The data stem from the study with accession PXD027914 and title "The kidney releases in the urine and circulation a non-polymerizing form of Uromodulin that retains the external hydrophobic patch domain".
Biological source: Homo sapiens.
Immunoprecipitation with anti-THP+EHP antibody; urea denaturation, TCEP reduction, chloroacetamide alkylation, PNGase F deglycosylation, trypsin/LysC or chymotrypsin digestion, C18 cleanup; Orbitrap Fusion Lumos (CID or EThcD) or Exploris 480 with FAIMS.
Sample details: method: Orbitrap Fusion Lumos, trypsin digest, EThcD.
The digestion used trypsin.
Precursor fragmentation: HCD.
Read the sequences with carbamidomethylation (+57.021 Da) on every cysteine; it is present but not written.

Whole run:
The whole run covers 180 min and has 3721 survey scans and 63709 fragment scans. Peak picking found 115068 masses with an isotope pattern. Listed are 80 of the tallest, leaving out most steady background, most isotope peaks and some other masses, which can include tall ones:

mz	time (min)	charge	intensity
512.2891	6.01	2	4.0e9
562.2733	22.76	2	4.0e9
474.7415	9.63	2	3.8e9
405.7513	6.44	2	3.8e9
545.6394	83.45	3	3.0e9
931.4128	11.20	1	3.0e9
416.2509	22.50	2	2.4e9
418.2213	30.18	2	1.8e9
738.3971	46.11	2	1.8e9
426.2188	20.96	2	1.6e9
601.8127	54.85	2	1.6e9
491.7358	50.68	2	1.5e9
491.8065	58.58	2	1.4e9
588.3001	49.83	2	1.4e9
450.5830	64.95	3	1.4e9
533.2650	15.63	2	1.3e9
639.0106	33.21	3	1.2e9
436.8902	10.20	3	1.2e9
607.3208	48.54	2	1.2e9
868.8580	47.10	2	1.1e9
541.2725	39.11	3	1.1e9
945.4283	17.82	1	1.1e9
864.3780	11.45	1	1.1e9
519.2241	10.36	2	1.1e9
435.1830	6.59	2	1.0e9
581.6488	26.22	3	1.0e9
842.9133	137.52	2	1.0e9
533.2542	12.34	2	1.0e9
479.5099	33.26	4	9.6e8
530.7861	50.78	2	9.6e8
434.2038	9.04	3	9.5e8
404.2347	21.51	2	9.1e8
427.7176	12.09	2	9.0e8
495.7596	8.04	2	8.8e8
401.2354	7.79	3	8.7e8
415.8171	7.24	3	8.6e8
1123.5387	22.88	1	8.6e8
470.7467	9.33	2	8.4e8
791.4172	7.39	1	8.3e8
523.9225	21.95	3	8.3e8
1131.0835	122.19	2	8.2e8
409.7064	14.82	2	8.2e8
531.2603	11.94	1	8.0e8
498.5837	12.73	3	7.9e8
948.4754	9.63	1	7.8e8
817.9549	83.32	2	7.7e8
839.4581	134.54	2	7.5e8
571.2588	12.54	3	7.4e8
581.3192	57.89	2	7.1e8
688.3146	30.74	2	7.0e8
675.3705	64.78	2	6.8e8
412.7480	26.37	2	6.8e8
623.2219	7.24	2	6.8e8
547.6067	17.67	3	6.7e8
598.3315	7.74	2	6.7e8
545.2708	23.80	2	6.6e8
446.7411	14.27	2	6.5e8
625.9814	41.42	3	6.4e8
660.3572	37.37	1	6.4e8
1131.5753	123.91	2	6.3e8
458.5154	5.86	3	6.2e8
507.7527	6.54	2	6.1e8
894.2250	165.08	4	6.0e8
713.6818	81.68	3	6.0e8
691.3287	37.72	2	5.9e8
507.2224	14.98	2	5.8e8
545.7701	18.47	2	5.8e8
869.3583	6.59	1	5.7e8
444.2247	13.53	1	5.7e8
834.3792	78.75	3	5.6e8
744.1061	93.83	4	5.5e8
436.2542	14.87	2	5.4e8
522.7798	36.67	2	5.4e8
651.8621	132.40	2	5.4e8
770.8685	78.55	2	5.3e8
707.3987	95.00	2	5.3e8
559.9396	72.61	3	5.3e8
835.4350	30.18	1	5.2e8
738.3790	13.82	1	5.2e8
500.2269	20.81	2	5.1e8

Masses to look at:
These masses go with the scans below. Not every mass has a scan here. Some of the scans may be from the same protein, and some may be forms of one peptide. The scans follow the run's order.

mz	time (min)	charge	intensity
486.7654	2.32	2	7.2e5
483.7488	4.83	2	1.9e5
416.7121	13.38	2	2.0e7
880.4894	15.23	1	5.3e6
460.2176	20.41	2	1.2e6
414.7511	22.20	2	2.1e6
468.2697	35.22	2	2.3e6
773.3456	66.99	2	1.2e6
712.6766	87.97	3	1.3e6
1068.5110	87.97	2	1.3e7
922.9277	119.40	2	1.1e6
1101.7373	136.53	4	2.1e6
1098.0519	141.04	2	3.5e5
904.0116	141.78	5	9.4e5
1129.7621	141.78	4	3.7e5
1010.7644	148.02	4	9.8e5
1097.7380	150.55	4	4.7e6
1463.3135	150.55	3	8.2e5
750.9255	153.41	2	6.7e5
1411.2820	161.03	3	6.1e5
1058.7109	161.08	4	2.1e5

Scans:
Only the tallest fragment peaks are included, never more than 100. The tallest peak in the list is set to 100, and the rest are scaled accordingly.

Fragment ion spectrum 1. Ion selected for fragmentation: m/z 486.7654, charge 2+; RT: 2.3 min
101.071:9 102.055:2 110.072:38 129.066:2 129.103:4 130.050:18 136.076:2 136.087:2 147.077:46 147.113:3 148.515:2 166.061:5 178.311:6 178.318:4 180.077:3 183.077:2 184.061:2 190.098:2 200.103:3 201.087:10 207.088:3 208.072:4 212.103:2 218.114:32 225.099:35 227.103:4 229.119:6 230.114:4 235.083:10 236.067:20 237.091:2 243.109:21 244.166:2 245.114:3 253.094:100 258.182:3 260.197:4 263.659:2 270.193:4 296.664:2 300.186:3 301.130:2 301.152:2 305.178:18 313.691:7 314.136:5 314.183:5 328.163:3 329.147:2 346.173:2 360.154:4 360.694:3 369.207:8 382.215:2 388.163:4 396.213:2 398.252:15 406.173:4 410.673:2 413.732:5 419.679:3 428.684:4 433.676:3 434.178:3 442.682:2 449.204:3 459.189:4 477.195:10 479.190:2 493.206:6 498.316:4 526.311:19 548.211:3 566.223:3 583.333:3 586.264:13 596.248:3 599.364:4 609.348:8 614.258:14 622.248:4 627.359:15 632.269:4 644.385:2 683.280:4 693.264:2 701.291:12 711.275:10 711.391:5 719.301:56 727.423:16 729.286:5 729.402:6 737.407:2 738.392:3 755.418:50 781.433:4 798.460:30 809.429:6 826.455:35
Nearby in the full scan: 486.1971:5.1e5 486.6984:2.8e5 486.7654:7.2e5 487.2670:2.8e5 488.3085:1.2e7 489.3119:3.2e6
Assignment: RLQQTQAQ
Conf.: 99%
Protein: Vesicle-associated membrane protein 2 (VAMP2, P63027) (or a close relative)
Peak assignments:
  101.071 Imm-Q
  129.066 y1-H2O
  130.050 y1-NH3
  147.077 y1
  200.103 y2-H2O
  201.087 y2-NH3
  218.114 y2
  263.659 b4 2+
  270.193 b2
  301.152 internal TQA
  305.178 b5-H2O 2+
  314.183 b5 2+
  328.163 y3-H2O
  329.147 y3-NH3
  346.173 y3
  369.207 b6-H2O 2+
  398.252 b3
  413.732 b7 2+
  498.316 a4
  526.311 b4
  599.364 a5
  609.348 b5-H2O
  627.359 b5
  727.423 a6
  737.407 b6-H2O
  738.392 b6-NH3
  755.418 b6
  798.460 a7
  809.429 b7-NH3
  826.455 b7

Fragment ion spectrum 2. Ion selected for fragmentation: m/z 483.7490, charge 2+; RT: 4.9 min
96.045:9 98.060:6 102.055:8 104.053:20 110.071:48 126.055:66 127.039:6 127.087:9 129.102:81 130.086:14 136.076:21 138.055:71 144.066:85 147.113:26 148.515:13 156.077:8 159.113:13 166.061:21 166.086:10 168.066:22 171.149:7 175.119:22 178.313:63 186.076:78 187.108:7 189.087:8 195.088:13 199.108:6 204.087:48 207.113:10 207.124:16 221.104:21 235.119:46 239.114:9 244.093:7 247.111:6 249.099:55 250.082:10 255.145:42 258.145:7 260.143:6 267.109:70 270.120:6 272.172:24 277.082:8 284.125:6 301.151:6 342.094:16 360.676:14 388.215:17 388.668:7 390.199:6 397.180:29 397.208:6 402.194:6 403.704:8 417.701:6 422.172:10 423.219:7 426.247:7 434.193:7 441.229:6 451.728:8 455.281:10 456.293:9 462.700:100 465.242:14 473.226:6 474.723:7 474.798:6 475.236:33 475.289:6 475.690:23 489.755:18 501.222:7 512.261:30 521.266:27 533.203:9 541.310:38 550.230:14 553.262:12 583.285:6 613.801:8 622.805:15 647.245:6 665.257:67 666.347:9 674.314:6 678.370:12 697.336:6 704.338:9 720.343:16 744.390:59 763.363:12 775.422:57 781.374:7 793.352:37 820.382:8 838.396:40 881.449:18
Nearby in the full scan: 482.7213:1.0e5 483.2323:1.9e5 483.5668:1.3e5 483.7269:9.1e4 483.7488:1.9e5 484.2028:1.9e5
Assignment: KGDIYNEK
Conf.: 90%
Protein: Cadherin-5 (CDH5, P33151)
Peak assignments:
  102.055 Imm-E
  129.102 y1-H2O
  130.086 y1-NH3
  136.076 Imm-Y
  147.113 y1
  199.108 b4-NH3 2+
  258.145 y2-H2O
  284.125 b3-NH3
  301.151 b3
  390.199 y3
  397.208 b4-NH3
  475.236 precursor-NH3 2+
  553.262 y4
  666.347 y5
  674.314 b6-NH3
  763.363 y6-H2O
  781.374 y6
  820.382 b7
  838.396 y7

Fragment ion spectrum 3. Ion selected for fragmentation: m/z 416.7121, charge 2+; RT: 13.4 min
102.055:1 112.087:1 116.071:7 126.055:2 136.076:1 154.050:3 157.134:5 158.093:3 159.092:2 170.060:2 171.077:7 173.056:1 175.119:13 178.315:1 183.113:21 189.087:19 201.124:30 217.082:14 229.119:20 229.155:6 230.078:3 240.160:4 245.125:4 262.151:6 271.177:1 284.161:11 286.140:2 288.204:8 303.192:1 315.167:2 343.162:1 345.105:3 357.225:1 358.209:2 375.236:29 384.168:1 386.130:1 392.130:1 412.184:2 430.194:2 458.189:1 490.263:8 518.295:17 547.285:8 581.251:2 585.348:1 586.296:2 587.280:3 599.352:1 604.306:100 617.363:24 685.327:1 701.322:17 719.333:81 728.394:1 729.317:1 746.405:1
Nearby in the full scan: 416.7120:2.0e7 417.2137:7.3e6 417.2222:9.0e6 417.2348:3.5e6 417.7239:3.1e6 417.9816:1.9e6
Assignment: LDNSRDL
Conf.: 99%
Protein: Keratin, type II cuticular Hb6 (KRT86, O43790) (or a close relative), a common contaminant
Peak assignments:
  112.087 Imm-R-NH3
  201.124 a2
  229.119 b2
  230.078 internal DN
  315.167 a3
  343.162 b3
  412.184 b4-H2O
  430.194 b4
  490.263 y4
  586.296 b5
  587.280 y5-NH3
  604.306 y5
  701.322 b6
  719.333 y6

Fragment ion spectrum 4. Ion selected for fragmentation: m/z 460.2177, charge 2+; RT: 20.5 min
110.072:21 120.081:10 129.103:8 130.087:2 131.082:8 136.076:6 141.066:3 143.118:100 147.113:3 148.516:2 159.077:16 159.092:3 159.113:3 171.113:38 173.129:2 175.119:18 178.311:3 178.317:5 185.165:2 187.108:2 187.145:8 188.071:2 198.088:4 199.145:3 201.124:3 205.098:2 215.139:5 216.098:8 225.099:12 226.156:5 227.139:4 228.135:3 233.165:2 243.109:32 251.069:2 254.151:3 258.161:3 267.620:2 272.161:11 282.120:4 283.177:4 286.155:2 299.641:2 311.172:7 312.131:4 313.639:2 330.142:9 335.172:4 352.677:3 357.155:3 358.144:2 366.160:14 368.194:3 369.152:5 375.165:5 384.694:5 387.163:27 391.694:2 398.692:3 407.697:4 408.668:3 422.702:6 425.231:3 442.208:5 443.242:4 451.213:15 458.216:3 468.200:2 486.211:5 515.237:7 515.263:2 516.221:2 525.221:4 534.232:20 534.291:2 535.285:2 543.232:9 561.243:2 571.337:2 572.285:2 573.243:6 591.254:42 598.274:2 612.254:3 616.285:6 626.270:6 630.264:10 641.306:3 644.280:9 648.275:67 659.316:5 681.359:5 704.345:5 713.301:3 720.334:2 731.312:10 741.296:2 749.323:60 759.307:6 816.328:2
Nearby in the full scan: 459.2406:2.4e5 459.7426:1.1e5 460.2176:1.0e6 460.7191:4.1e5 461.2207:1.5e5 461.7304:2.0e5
Assignment: GLTGGFGSHS
Conf.: 99%
Protein: Keratin, type II cuticular Hb6 (KRT86, O43790) (or a close relative), a common contaminant
Peak assignments:
  110.072 Imm-H
  120.081 Imm-F
  131.082 internal TG-CO
  141.066 internal TG-H2O
  143.118 a2
  159.077 internal TG
  171.113 b2
  187.145 internal LT-CO
  198.088 internal TGG-H2O
  205.098 internal GF
  215.139 internal LT
  216.098 internal TGG
  225.099 y2-H2O
  243.109 y2
  254.151 b3-H2O
  267.620 y5 2+
  272.161 b3
  282.120 internal GSH
  311.172 b4-H2O
  312.131 y3-H2O
  330.142 y3
  366.160 y8-H2O 2+
  368.194 b5-H2O
  369.152 y4-H2O
  375.165 y8 2+
  387.163 y4
  398.692 b9-H2O 2+
  407.697 b9 2+
  422.702 y9-H2O 2+
  451.213 precursor-H2O 2+
  515.263 b6-H2O
  516.221 y5-H2O
  534.232 y5
  572.285 b7-H2O
  573.243 y6-H2O
  591.254 y6
  630.264 y7-H2O
  648.275 y7
  659.316 b8-H2O
  731.312 y8-H2O
  749.323 y8

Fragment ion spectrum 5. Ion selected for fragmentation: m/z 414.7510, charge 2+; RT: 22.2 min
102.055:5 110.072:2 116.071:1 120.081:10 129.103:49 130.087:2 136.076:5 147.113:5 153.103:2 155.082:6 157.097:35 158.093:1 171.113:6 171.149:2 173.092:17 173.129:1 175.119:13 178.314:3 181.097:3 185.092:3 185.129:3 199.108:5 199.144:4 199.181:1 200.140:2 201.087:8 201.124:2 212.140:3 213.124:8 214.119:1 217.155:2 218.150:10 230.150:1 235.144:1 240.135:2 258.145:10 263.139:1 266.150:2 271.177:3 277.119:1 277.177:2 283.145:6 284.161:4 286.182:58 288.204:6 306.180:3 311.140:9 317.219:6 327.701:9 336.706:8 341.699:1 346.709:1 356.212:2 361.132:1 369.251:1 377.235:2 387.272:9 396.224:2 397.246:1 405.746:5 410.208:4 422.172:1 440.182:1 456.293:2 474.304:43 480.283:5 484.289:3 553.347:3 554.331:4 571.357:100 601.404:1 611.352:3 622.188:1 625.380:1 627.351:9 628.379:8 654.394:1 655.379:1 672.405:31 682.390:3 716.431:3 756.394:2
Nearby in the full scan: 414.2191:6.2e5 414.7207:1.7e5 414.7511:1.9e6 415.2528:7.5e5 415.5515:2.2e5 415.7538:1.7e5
Assignment: GVTPSVIR
Conf.: 99%
Protein: Tripeptidyl-peptidase 1 (TPP1, O14773)
Peak assignments:
  129.103 a2
  157.097 b2
  158.093 y1-NH3
  171.113 internal TP-CO
  173.129 internal VT-CO
  175.119 y1
  181.097 internal TP-H2O
  185.092 internal PS
  199.108 internal TP
  201.124 internal VT
  230.150 a3
  240.135 b3-H2O
  258.145 b3
  266.150 internal PSV-H2O
  271.177 y2-NH3
  277.177 y5-H2O 2+
  284.161 internal PSV
  286.182 y5 2+
  288.204 y2
  327.701 y6-H2O 2+
  336.706 y6 2+
  377.235 y7-H2O 2+
  387.272 y3
  397.246 internal PSVI
  405.746 precursor-H2O 2+
  456.293 y4-H2O
  474.304 y4
  553.347 y5-H2O
  554.331 y5-NH3
  571.357 y5
  655.379 y6-NH3
  672.405 y6

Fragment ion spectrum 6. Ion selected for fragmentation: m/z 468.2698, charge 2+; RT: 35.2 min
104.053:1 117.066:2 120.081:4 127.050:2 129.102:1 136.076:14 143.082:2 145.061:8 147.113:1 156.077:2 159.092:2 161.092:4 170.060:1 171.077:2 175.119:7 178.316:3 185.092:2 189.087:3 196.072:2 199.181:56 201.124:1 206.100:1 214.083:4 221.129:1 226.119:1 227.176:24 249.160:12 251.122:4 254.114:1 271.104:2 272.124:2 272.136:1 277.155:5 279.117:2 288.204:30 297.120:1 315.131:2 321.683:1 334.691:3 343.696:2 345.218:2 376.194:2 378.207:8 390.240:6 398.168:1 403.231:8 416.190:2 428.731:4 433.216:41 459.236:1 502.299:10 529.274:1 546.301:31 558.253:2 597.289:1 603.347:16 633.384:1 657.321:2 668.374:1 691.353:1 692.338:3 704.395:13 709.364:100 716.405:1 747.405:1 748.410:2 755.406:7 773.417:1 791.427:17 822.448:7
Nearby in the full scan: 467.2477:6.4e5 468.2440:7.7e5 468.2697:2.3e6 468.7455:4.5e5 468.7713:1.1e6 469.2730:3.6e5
Assignment: LIYLGSNR
Conf.: 99%
Protein: Immunoglobulin kappa variable 2D-28 (IGKV2D-28, P01615)
Peak assignments:
  117.066 internal GS-CO
  127.050 internal GS-H2O
  136.076 Imm-Y
  145.061 internal GS
  175.119 y1
  199.181 a2
  227.176 b2
  249.160 internal IY-CO
  272.136 y2-NH3
  277.155 internal IY
  376.194 y3
  390.240 b3
  416.190 y4-NH3
  433.216 y4
  529.274 y5-NH3
  546.301 y5
  691.353 y6-H2O
  692.338 y6-NH3
  709.364 y6
  822.448 y7

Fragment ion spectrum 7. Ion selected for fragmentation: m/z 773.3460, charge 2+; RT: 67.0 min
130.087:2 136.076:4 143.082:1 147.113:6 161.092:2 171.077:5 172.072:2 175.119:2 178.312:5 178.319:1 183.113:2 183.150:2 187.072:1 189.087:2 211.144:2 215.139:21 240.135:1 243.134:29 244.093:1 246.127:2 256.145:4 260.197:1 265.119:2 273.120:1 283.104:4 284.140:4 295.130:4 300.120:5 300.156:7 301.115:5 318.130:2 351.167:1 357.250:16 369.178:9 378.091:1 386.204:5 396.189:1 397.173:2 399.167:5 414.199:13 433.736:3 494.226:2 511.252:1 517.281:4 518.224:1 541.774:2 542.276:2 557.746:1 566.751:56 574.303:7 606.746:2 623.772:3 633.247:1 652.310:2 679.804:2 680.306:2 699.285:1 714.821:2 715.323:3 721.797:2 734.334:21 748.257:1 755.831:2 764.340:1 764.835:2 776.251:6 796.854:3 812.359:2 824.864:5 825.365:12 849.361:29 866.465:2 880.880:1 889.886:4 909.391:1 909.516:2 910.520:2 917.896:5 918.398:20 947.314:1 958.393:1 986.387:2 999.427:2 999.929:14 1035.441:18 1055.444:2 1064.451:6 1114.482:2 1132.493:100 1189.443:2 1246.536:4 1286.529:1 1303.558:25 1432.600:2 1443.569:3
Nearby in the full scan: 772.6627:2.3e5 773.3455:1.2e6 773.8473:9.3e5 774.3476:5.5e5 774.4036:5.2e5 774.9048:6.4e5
Assignment: LEGNPWDCGCPLK
Conf.: 99%
Protein: Insulin-like growth factor-binding protein complex acid labile subunit (IGFALS, P35858)
Peak assignments:
  130.087 y1-NH3
  147.113 y1
  172.072 internal GN
  183.150 internal PL-CO
  187.072 internal EG
  211.144 internal PL
  215.139 a2
  243.134 b2
  256.145 internal PW-CO
  260.197 y2
  283.104 internal EGN-H2O
  284.140 internal PW
  300.156 b3
  301.115 internal EGN
  357.250 y3
  378.091 internal CGC
  386.204 a4
  396.189 b4-H2O
  397.173 b4-NH3
  399.167 internal PWD
  414.199 b4
  494.226 b5-NH3
  511.252 b5
  517.281 y4
  518.224 y8 2+
  557.746 y9-H2O 2+
  566.751 y9 2+
  574.303 y5
  623.772 y10 2+
  680.306 b6-NH3
  734.334 y6
  764.340 precursor-H2O 2+
  764.835 precursor-NH3 2+
  776.251 internal PWDCGC
  812.359 b7
  849.361 y7
  1035.441 y8
  1114.482 y9-H2O
  1132.493 y9
  1189.443 b10
  1246.536 y10
  1286.529 y11-NH3
  1303.558 y11
  1432.600 y12

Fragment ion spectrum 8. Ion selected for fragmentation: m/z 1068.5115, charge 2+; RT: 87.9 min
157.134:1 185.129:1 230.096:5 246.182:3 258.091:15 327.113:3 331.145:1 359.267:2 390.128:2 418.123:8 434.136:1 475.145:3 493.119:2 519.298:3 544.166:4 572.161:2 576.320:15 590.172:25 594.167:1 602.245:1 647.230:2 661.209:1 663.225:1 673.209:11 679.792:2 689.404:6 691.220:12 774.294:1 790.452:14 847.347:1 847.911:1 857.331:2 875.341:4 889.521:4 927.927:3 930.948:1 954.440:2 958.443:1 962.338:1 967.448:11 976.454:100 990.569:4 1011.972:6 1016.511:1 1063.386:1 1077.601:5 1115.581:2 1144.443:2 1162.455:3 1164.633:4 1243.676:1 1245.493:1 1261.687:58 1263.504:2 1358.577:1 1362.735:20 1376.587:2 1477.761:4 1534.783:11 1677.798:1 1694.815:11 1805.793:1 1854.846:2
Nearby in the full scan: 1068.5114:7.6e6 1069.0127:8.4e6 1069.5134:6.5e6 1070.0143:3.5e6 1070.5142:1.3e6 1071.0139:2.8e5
Assignment: LAPCCGDTPSSTVTLGCLVK
Conf.: 99%
Peak assignments:
  157.134 a2
  185.129 b2
  230.096 internal PC-CO
  246.182 y2
  258.091 internal PC
  331.145 internal LGC
  359.267 y3
  418.123 internal PCC
  434.136 internal CGDT
  475.145 internal PCCG
  493.119 internal CCGD
  519.298 y4
  576.320 y5
  590.172 internal PCCGD
  602.245 b5
  689.404 y6
  691.220 internal PCCGDT
  774.294 b7
  790.452 y7
  847.347 a8
  847.911 y16 2+
  857.331 b8-H2O
  875.341 b8
  889.521 y8
  927.927 y17 2+
  967.448 y18-H2O 2+
  976.454 y18 2+
  990.569 y9
  1011.972 y19 2+
  1077.601 y10
  1164.633 y11
  1243.676 y12-H2O
  1261.687 y12
  1362.735 y13
  1477.761 y14
  1534.783 y15
  1677.798 y16-NH3
  1694.815 y16
  1854.846 y17

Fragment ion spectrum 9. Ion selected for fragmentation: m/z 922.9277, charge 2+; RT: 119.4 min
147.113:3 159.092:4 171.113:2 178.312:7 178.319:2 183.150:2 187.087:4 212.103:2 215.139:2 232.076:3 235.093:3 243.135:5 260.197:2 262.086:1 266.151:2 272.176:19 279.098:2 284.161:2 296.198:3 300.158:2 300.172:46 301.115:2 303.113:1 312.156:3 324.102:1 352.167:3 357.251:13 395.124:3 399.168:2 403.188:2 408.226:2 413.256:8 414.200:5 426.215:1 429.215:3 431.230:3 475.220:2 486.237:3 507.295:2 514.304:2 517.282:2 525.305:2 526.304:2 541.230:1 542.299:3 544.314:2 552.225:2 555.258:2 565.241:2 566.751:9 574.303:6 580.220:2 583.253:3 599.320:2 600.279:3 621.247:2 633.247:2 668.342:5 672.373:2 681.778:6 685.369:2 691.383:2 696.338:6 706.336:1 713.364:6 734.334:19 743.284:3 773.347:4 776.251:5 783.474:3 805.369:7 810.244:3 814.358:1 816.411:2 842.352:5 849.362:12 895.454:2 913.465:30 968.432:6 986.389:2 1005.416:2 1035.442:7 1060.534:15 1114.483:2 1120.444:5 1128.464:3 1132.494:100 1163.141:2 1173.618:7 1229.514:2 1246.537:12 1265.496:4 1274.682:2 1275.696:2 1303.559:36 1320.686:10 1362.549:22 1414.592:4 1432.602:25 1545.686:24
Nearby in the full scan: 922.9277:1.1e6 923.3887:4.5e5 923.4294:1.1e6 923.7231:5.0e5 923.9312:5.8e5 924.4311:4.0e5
Against scan 7, the neutral mass is about 299.16 Da heavier. The peaks in common include that scan's y6, y7, y8, y9, y9 2+, y10, y11 and y12. Shifted by that mass, divided by the ion's charge: scan 7's b2 to 542.299 (b4 here), b3 to 599.320 (b5 here), b4 to 713.364 (b6 here), y10 2+ to 773.347 (y13 2+ here).
Assignment: LWLEGNPWDCGCPLK
Conf.: 99%
Protein: Insulin-like growth factor-binding protein complex acid labile subunit (IGFALS, P35858)
Peak assignments:
  147.113 y1
  159.092 Imm-W
  212.103 internal NP
  215.139 internal LE-CO
  243.135 internal LE
  260.197 y2
  272.176 a2
  300.158 internal LEG
  300.172 b2
  301.115 internal EGN
  357.251 y3
  399.168 internal PWD
  413.256 b3
  414.200 internal LEGN
  429.215 internal WLE
  486.237 internal WLEG
  514.304 a4
  517.282 y4
  542.299 b4
  566.751 y9 2+
  574.303 y5
  599.320 b5
  685.369 a6
  696.338 b6-NH3
  713.364 b6
  734.334 y6
  773.347 y13 2+
  776.251 internal PWDCGC
  849.362 y7
  1035.442 y8
  1114.483 y9-H2O
  1132.494 y9
  1229.514 y10-NH3
  1246.537 y10
  1303.559 y11
  1414.592 y12-H2O
  1432.602 y12
  1545.686 y13

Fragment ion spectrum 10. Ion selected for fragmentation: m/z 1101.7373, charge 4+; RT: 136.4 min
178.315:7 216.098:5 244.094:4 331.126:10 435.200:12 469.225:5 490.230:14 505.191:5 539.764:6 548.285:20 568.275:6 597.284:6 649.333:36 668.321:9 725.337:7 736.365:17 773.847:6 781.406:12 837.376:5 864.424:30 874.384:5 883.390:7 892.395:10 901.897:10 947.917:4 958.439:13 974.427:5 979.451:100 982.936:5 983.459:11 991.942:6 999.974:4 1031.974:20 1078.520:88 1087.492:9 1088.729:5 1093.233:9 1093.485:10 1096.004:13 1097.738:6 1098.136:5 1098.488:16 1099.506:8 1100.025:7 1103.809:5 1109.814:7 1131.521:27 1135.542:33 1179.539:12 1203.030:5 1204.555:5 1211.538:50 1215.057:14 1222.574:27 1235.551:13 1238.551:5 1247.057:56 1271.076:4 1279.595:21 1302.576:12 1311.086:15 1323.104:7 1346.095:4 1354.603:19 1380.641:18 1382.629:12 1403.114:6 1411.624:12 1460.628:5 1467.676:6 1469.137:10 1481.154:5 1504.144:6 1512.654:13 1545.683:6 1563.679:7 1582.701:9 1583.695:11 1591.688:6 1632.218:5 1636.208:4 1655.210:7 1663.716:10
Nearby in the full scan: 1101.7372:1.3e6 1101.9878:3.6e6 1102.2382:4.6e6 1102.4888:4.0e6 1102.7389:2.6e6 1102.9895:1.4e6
Assignment: RYN(+0.98)LTSQDVGSGTSNNSQACAQFLEQYFHDSDLAQFM(+15.99)R via the M+1 peak
Conf.: 90%
Protein: Tripeptidyl-peptidase 1 (TPP1, O14773)
Peak assignments:
  216.098 internal SQ
  244.094 internal QD
  331.126 internal SQD
  435.200 b3
  469.225 y3
  490.230 b8 2+
  539.764 b9 2+
  548.285 b4
  568.275 b10 2+
  597.284 y4
  649.333 b5
  668.321 y5
  725.337 b14-H2O 2+
  736.365 b6
  781.406 y6
  837.376 y13 2+
  864.424 b7
  883.390 b17-NH3 2+
  901.897 y14 2+
  958.439 y15 2+
  979.451 b8
  982.936 b19-NH3 2+
  983.459 y8
  999.974 y16-CH4SO 2+
  1031.974 y16 2+
  1078.520 b9
  1087.492 y17-NH3 2+
  1096.004 y17 2+
  1098.488 y9
  1131.521 y18 2+
  1135.542 b10
  1179.539 y19-CH4SO 2+
  1203.030 y19-NH3 2+
  1204.555 b11-H2O
  1211.538 y19 2+
  1215.057 y20-CH4SO 2+
  1222.574 b11
  1235.551 y10
  1238.551 y20-NH3 2+
  1247.057 y20 2+
  1279.595 b12
  1302.576 y21-NH3 2+
  1311.086 y21 2+
  1346.095 y22-NH3 2+
  1354.603 y22 2+
  1380.641 b13
  1382.629 y11
  1403.114 y23-NH3 2+
  1411.624 y23 2+
  1467.676 b14
  1545.683 y12

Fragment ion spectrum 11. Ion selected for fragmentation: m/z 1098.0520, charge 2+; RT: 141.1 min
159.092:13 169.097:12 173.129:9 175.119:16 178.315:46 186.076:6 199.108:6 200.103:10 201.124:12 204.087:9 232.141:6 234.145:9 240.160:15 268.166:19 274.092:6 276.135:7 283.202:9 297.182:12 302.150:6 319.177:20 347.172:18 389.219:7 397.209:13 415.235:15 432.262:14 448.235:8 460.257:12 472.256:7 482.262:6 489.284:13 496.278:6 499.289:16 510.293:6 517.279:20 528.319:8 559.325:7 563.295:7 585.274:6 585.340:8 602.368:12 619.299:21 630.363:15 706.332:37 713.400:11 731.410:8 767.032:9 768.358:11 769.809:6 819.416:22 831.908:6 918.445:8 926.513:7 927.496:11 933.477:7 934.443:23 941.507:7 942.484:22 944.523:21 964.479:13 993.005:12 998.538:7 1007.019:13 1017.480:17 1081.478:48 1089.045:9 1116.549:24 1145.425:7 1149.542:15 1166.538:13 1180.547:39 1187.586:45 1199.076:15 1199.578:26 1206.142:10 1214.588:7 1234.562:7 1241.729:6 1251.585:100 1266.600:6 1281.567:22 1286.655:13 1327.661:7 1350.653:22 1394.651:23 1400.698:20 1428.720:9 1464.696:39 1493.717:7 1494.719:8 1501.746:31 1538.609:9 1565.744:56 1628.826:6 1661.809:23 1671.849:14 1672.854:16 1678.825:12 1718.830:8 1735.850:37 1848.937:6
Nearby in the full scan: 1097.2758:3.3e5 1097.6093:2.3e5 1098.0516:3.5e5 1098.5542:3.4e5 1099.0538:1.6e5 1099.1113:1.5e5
Assignment: AGAFLGLTNVAVM(+15.99)N(+0.98)LSGNCLR
Conf.: 99%
Protein: Insulin-like growth factor-binding protein complex acid labile subunit (IGFALS, P35858)
Peak assignments:
  173.129 internal LS-CO
  175.119 y1
  200.103 b3
  201.124 internal LS
  276.135 internal GAF
  319.177 a4
  347.172 b4
  389.219 internal GAFL
  432.262 a5
  448.235 y3
  460.257 b5
  489.284 a6
  517.279 b6
  602.368 a7
  619.299 y5
  630.363 b7
  706.332 y6
  713.400 b8-H2O
  731.410 b8
  819.416 y7
  926.513 b10-H2O
  927.496 b10-NH3
  934.443 y8
  944.523 b10
  998.538 b11-NH3
  1017.480 y9-CH4SO
  1081.478 y9
  1089.045 precursor-H2O 2+
  1116.549 y10-CH4SO
  1180.547 y10
  1187.586 y11-CH4SO
  1234.562 y11-NH3
  1251.585 y11
  1286.655 y12-CH4SO
  1350.653 y12
  1400.698 y13-CH4SO
  1464.696 y13
  1501.746 y14-CH4SO
  1565.744 y14
  1661.809 y15-NH3
  1671.849 y16-CH4SO
  1672.854 y16-CH4SO iso1
  1678.825 y15
  1718.830 y16-NH3
  1735.850 y16
  1848.937 y17

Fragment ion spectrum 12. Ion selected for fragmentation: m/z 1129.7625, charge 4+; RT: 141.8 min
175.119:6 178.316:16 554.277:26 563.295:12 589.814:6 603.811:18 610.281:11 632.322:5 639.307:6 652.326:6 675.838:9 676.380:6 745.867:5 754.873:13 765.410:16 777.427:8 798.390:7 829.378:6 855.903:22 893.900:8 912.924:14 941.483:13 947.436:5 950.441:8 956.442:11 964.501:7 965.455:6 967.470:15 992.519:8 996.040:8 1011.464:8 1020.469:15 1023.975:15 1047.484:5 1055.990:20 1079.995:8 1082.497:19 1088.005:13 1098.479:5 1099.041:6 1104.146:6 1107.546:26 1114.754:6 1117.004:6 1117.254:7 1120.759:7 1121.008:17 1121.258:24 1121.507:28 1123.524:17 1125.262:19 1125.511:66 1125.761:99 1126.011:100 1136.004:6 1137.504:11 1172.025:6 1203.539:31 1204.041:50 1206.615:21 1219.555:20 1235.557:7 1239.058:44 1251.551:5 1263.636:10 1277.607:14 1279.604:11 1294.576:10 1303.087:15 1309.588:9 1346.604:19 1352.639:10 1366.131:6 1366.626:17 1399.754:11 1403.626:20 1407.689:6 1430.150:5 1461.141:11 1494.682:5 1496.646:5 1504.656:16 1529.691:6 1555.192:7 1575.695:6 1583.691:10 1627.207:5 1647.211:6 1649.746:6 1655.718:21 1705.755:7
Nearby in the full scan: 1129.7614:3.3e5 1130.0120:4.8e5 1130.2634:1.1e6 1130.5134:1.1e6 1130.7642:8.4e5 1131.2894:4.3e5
Assignment: KRYN(+0.98)LTSQDVGSGTSNNSQACAQFLEQYFHDSDLAQFMR via the M+1 peak
Conf.: 90%
Protein: Tripeptidyl-peptidase 1 (TPP1, O14773)
Peak assignments:
  175.119 y1
  554.277 b9 2+
  563.295 b4
  603.811 b10 2+
  610.281 y10 2+
  632.322 b11 2+
  652.326 y5
  675.838 b12 2+
  676.380 b5
  745.867 b14-H2O 2+
  754.873 b14 2+
  765.410 y6
  777.427 b6
  798.390 b15 2+
  829.378 y13 2+
  893.900 y14 2+
  947.436 b18-NH3 2+
  950.441 y15 2+
  967.470 y8
  992.519 b8
  1011.464 b19-NH3 2+
  1023.975 y16 2+
  1082.497 y9
  1088.005 y17 2+
  1107.546 b9
  1123.524 y18 2+
  1125.262 precursor-NH3 4+
  1125.511 precursor-NH3 4+ iso1
  1125.761 precursor-NH3 4+ iso2
  1126.011 precursor-NH3 4+ iso3
  1203.539 y19 2+
  1204.041 y19 2+ iso1
  1206.615 b10
  1219.555 y10
  1239.058 y20 2+
  1263.636 b11
  1294.576 y21-NH3 2+
  1303.087 y21 2+
  1346.604 y22 2+
  1366.626 y11
  1403.626 y23 2+
  1407.689 b13
  1529.691 y12

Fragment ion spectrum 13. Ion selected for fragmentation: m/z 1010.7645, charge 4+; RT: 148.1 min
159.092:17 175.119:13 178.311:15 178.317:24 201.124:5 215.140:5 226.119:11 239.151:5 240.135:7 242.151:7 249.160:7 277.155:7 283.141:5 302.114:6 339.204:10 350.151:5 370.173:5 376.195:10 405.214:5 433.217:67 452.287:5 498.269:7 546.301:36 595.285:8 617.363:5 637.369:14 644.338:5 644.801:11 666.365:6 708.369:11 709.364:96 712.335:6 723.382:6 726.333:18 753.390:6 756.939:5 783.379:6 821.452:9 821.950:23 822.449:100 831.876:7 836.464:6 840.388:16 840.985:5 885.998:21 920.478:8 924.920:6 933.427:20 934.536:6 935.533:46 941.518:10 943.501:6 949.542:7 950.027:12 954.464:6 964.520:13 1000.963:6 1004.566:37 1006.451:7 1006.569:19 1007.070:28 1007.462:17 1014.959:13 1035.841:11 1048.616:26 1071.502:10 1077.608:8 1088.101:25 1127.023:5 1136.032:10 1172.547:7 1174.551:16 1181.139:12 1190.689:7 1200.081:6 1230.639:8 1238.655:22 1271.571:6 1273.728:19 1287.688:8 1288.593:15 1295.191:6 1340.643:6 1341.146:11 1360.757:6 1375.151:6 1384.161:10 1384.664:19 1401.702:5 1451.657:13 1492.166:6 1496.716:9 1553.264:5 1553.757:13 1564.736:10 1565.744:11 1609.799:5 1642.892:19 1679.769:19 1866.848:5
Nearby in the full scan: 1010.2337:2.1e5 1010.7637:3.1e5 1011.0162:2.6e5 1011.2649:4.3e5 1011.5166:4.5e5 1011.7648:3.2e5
Compared with scan 6, this peptide measures about 3104.50 Da heavier. The peaks in common include that scan's y1, y3, y4, y5, y6 and y7.
Assignment: SSQSLLHSNGYNYLDWYLQKPGQSPQLLIYLGSNR
Conf.: 99%
Protein: Immunoglobulin kappa variable 2D-28 (IGKV2D-28, P01615)
Peak assignments:
  159.092 Imm-W
  175.119 y1
  201.124 internal SL
  226.119 internal PQ
  242.151 internal LQ
  249.160 internal YL-CO
  277.155 internal YL
  283.141 internal PGQ
  302.114 internal DW
  339.204 internal PQL
  350.151 internal WY
  370.173 internal PGQS
  376.195 y3
  405.214 internal YLQ
  433.217 y4
  452.287 internal PQLL
  546.301 y5
  595.285 internal PGQSPQ
  637.369 y11 2+
  644.801 b12 2+
  709.364 y6
  726.333 b13 2+
  753.390 b7
  821.950 y15 2+
  822.449 y7
  831.876 b15-NH3 2+
  840.388 b15 2+
  885.998 y16 2+
  924.920 b16-NH3 2+
  933.427 b16 2+
  935.533 y8
  941.518 y17-NH3 2+
  950.027 y17 2+
  954.464 b9
  1006.451 b17-NH3 2+
  1006.569 y18 2+
  1007.070 y18 2+ iso1
  1014.959 b17 2+
  1035.841 b27 3+
  1048.616 y9
  1071.502 b18 2+
  1088.101 y19 2+
  1127.023 b19-NH3 2+
  1174.551 b11
  1181.139 y20 2+
  1238.655 y21 2+
  1271.571 b12-NH3
  1273.728 y11
  1288.593 b12
  1295.191 y22 2+
  1340.643 b23 2+
  1341.146 b23 2+ iso1
  1360.757 y12
  1375.151 b24-H2O 2+
  1384.161 b24 2+
  1384.664 b24 2+ iso1
  1451.657 b13
  1496.716 b26 2+
  1553.264 b27 2+
  1553.757 b27 2+ iso1
  1564.736 b14
  1565.744 b14 iso1
  1609.799 b28 2+
  1642.892 y15
  1679.769 b15

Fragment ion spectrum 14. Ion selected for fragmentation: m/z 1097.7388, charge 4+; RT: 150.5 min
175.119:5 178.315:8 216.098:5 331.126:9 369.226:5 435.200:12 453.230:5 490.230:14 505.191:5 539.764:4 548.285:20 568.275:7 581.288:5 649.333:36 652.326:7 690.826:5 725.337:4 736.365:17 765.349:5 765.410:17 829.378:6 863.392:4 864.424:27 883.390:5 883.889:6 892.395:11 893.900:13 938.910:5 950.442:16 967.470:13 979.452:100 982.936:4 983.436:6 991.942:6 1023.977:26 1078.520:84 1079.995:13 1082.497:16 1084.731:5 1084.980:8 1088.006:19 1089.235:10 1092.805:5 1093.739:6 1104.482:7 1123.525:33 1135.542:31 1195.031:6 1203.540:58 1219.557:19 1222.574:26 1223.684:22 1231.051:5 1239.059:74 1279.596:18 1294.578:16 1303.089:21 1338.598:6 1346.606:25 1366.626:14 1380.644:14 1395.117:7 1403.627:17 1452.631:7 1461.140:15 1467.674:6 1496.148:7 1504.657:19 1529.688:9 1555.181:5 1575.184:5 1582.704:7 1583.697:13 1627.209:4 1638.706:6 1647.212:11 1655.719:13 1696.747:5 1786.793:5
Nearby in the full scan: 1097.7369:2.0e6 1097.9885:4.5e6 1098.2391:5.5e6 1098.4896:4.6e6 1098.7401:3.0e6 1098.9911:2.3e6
Assignment: RYN(+0.98)LTSQDVGSGTSNNSQACAQFLEQYFHDSDLAQFMR via the M+1 peak
Conf.: 90%
Protein: Tripeptidyl-peptidase 1 (TPP1, O14773)
Peak assignments:
  175.119 y1
  216.098 internal SQ
  331.126 internal SQD
  435.200 b3
  453.230 y3
  490.230 b8 2+
  539.764 b9 2+
  548.285 b4
  568.275 b10 2+
  581.288 y4
  649.333 b5
  652.326 y5
  690.826 b13 2+
  725.337 b14-H2O 2+
  736.365 b6
  765.349 y12 2+
  765.410 y6
  829.378 y13 2+
  864.424 b7
  883.390 b17-NH3 2+
  883.889 b17-NH3 2+ iso1
  893.900 y14 2+
  950.442 y15 2+
  967.470 y8
  979.452 b8
  982.936 b19-NH3 2+
  983.436 b19-NH3 2+ iso1
  1023.977 y16 2+
  1078.520 b9
  1082.497 y9
  1088.006 y17 2+
  1123.525 y18 2+
  1135.542 b10
  1195.031 y19-NH3 2+
  1203.540 y19 2+
  1219.557 y10
  1222.574 b11
  1239.059 y20 2+
  1279.596 b12
  1294.578 y21-NH3 2+
  1303.089 y21 2+
  1346.606 y22 2+
  1366.626 y11
  1380.644 b13
  1395.117 y23-NH3 2+
  1403.627 y23 2+
  1467.674 b14
  1529.688 y12
  1786.793 y14

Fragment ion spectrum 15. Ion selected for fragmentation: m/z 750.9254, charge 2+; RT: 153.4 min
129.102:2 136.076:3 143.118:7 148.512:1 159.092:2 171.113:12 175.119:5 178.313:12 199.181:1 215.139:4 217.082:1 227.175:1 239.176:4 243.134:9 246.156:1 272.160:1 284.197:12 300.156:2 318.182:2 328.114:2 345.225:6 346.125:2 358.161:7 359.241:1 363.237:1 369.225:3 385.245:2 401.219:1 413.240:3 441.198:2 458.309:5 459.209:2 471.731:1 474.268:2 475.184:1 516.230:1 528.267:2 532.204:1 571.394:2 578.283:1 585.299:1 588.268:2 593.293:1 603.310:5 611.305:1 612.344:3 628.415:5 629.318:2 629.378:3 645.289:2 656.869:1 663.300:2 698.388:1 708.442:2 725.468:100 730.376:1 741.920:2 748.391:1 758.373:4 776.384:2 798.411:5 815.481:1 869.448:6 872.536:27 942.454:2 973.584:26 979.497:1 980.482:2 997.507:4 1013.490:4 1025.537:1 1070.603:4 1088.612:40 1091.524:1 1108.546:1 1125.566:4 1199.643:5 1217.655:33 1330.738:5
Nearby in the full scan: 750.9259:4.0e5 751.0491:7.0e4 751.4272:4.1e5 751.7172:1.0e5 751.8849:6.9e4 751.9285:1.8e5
Assignment: GLLEDTFPGLLGLR
Conf.: 99%
Protein: Insulin-like growth factor-binding protein complex acid labile subunit (IGFALS, P35858)
Peak assignments:
  143.118 a2
  171.113 b2
  175.119 y1
  199.181 internal LL-CO
  215.139 internal LE-CO
  217.082 internal DT
  227.175 internal LL
  243.134 internal LE
  284.197 b3
  328.114 internal EDT-H2O
  345.225 y3
  346.125 internal EDT
  358.161 internal LED
  363.237 y7 2+
  385.245 a4
  413.240 b4
  458.309 y4
  459.209 internal LEDT
  528.267 b5
  571.394 y5
  611.305 b6-H2O
  628.415 y6
  629.318 b6
  656.869 y12-H2O 2+
  708.442 y7-NH3
  725.468 y7
  741.920 precursor-H2O 2+
  748.391 a7
  758.373 b7-H2O
  776.384 b7
  872.536 y8
  973.584 y9
  1025.537 b10-H2O
  1070.603 y10-H2O
  1088.612 y10
  1199.643 y11-H2O
  1217.655 y11
  1330.738 y12

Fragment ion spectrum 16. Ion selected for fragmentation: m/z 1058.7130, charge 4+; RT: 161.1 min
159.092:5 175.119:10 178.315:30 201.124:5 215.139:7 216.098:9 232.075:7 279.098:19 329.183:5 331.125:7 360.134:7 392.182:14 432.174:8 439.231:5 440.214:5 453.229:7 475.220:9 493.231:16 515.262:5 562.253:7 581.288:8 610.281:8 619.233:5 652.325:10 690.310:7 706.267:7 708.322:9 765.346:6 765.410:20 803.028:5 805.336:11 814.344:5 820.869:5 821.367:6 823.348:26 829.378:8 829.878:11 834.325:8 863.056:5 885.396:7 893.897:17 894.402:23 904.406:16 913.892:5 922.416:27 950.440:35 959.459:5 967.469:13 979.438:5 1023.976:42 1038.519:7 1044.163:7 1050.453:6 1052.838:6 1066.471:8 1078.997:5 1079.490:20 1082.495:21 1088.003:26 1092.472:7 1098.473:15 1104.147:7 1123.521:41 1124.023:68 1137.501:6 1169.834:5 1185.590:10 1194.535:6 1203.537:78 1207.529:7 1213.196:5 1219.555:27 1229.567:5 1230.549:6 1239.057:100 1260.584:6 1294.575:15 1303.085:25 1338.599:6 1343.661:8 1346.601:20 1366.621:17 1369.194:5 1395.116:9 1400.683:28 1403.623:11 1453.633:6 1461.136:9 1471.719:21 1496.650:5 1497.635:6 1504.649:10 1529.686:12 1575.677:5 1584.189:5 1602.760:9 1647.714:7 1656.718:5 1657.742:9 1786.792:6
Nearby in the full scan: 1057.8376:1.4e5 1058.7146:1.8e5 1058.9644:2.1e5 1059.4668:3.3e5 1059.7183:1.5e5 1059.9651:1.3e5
Assignment: YN(+0.98)LTSQDVGSGTSNNSQACAQFLEQYFHDSDLAQFMR via the M+1 peak
Conf.: 90%
Protein: Tripeptidyl-peptidase 1 (TPP1, O14773)
Peak assignments:
  175.119 y1
  215.139 internal LT
  216.098 internal SQ
  232.075 internal AC
  279.098 b2
  331.125 internal SQD
  360.134 internal QAC
  392.182 b3
  432.174 internal TSQD
  453.229 y3
  475.220 b4-H2O
  493.231 b4
  562.253 b5-H2O
  581.288 y4
  610.281 y10 2+
  652.325 y5
  690.310 b6-H2O
  708.322 b6
  765.346 y12 2+
  765.410 y6
  805.336 b7-H2O
  820.869 y13-NH3 2+
  821.367 y13-NH3 2+ iso1
  823.348 b7
  829.378 y13 2+
  829.878 y13 2+ iso1
  893.897 y14 2+
  894.402 y14 2+ iso1
  904.406 b8-H2O
  922.416 b8
  950.440 y15 2+
  967.469 y8
  979.438 b9
  1023.976 y16 2+
  1066.471 b10
  1078.997 y17-H2O 2+
  1079.490 y17-NH3 2+
  1082.495 y9
  1088.003 y17 2+
  1123.521 y18 2+
  1124.023 y18 2+ iso1
  1194.535 y19-H2O 2+
  1203.537 y19 2+
  1219.555 y10
  1230.549 y20-NH3 2+
  1239.057 y20 2+
  1294.575 y21-NH3 2+
  1303.085 y21 2+
  1346.601 y22 2+
  1366.621 y11
  1395.116 y23-NH3 2+
  1403.623 y23 2+
  1529.686 y12
  1657.742 y13
  1786.792 y14

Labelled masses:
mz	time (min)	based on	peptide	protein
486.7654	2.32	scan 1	RLQQTQAQ	VAMP2 (or a close relative)
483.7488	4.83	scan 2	KGDIYNEK	CDH5
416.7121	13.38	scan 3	LDNSRDL	KRT86 (or a close relative), a contaminant
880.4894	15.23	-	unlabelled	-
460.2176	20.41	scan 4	GLTGGFGSHS	KRT86 (or a close relative), a contaminant
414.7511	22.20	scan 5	GVTPSVIR	TPP1
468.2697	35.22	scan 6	LIYLGSNR	IGKV2D-28
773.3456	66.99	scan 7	LEGNPWDCGCPLK	IGFALS
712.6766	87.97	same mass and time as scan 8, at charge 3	LAPCCGDTPSSTVTLGCLVK	-
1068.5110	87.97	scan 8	LAPCCGDTPSSTVTLGCLVK	-
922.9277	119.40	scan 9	LWLEGNPWDCGCPLK	IGFALS
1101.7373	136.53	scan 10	RYN(+0.98)LTSQDVGSGTSNNSQACAQFLEQYFHDSDLAQFM(+15.99)R via the M+1 peak	TPP1
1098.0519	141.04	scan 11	AGAFLGLTNVAVM(+15.99)N(+0.98)LSGNCLR	IGFALS
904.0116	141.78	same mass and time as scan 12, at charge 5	KRYN(+0.98)LTSQDVGSGTSNNSQACAQFLEQYFHDSDLAQFMR via the M+1 peak	TPP1
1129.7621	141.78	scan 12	KRYN(+0.98)LTSQDVGSGTSNNSQACAQFLEQYFHDSDLAQFMR via the M+1 peak	TPP1
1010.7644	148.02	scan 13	SSQSLLHSNGYNYLDWYLQKPGQSPQLLIYLGSNR	IGKV2D-28
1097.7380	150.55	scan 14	RYN(+0.98)LTSQDVGSGTSNNSQACAQFLEQYFHDSDLAQFMR via the M+1 peak	TPP1
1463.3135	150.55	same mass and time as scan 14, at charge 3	RYN(+0.98)LTSQDVGSGTSNNSQACAQFLEQYFHDSDLAQFMR via the M+1 peak	TPP1
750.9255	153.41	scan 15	GLLEDTFPGLLGLR	IGFALS
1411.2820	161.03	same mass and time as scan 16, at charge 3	YN(+0.98)LTSQDVGSGTSNNSQACAQFLEQYFHDSDLAQFMR via the M+1 peak	TPP1
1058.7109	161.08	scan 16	YN(+0.98)LTSQDVGSGTSNNSQACAQFLEQYFHDSDLAQFMR via the M+1 peak	TPP1

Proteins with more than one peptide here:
- Scans 3 and 4: 2 peptides of Keratin, type II cuticular Hb6 (KRT86, O43790), a common contaminant. These scans cover residues 40-49 and 263-269 of its 486 residues. Each could also come from a close relative.
- Scans 5, 10, 12, 14 and 16: 4 peptides of Tripeptidyl-peptidase 1 (TPP1, O14773). These scans cover residues 199-245 of its 563 residues.
- Scans 6 and 13: 2 peptides of Immunoglobulin kappa variable 2D-28 (IGKV2D-28, P01615). These scans cover residues 45-79 of its 120 residues.
- Scans 7, 9, 11 and 15: 4 peptides of Insulin-like growth factor-binding protein complex acid labile subunit (IGFALS, P35858). These scans cover residues 280-293, 355-375 and 531-545 of its 605 residues.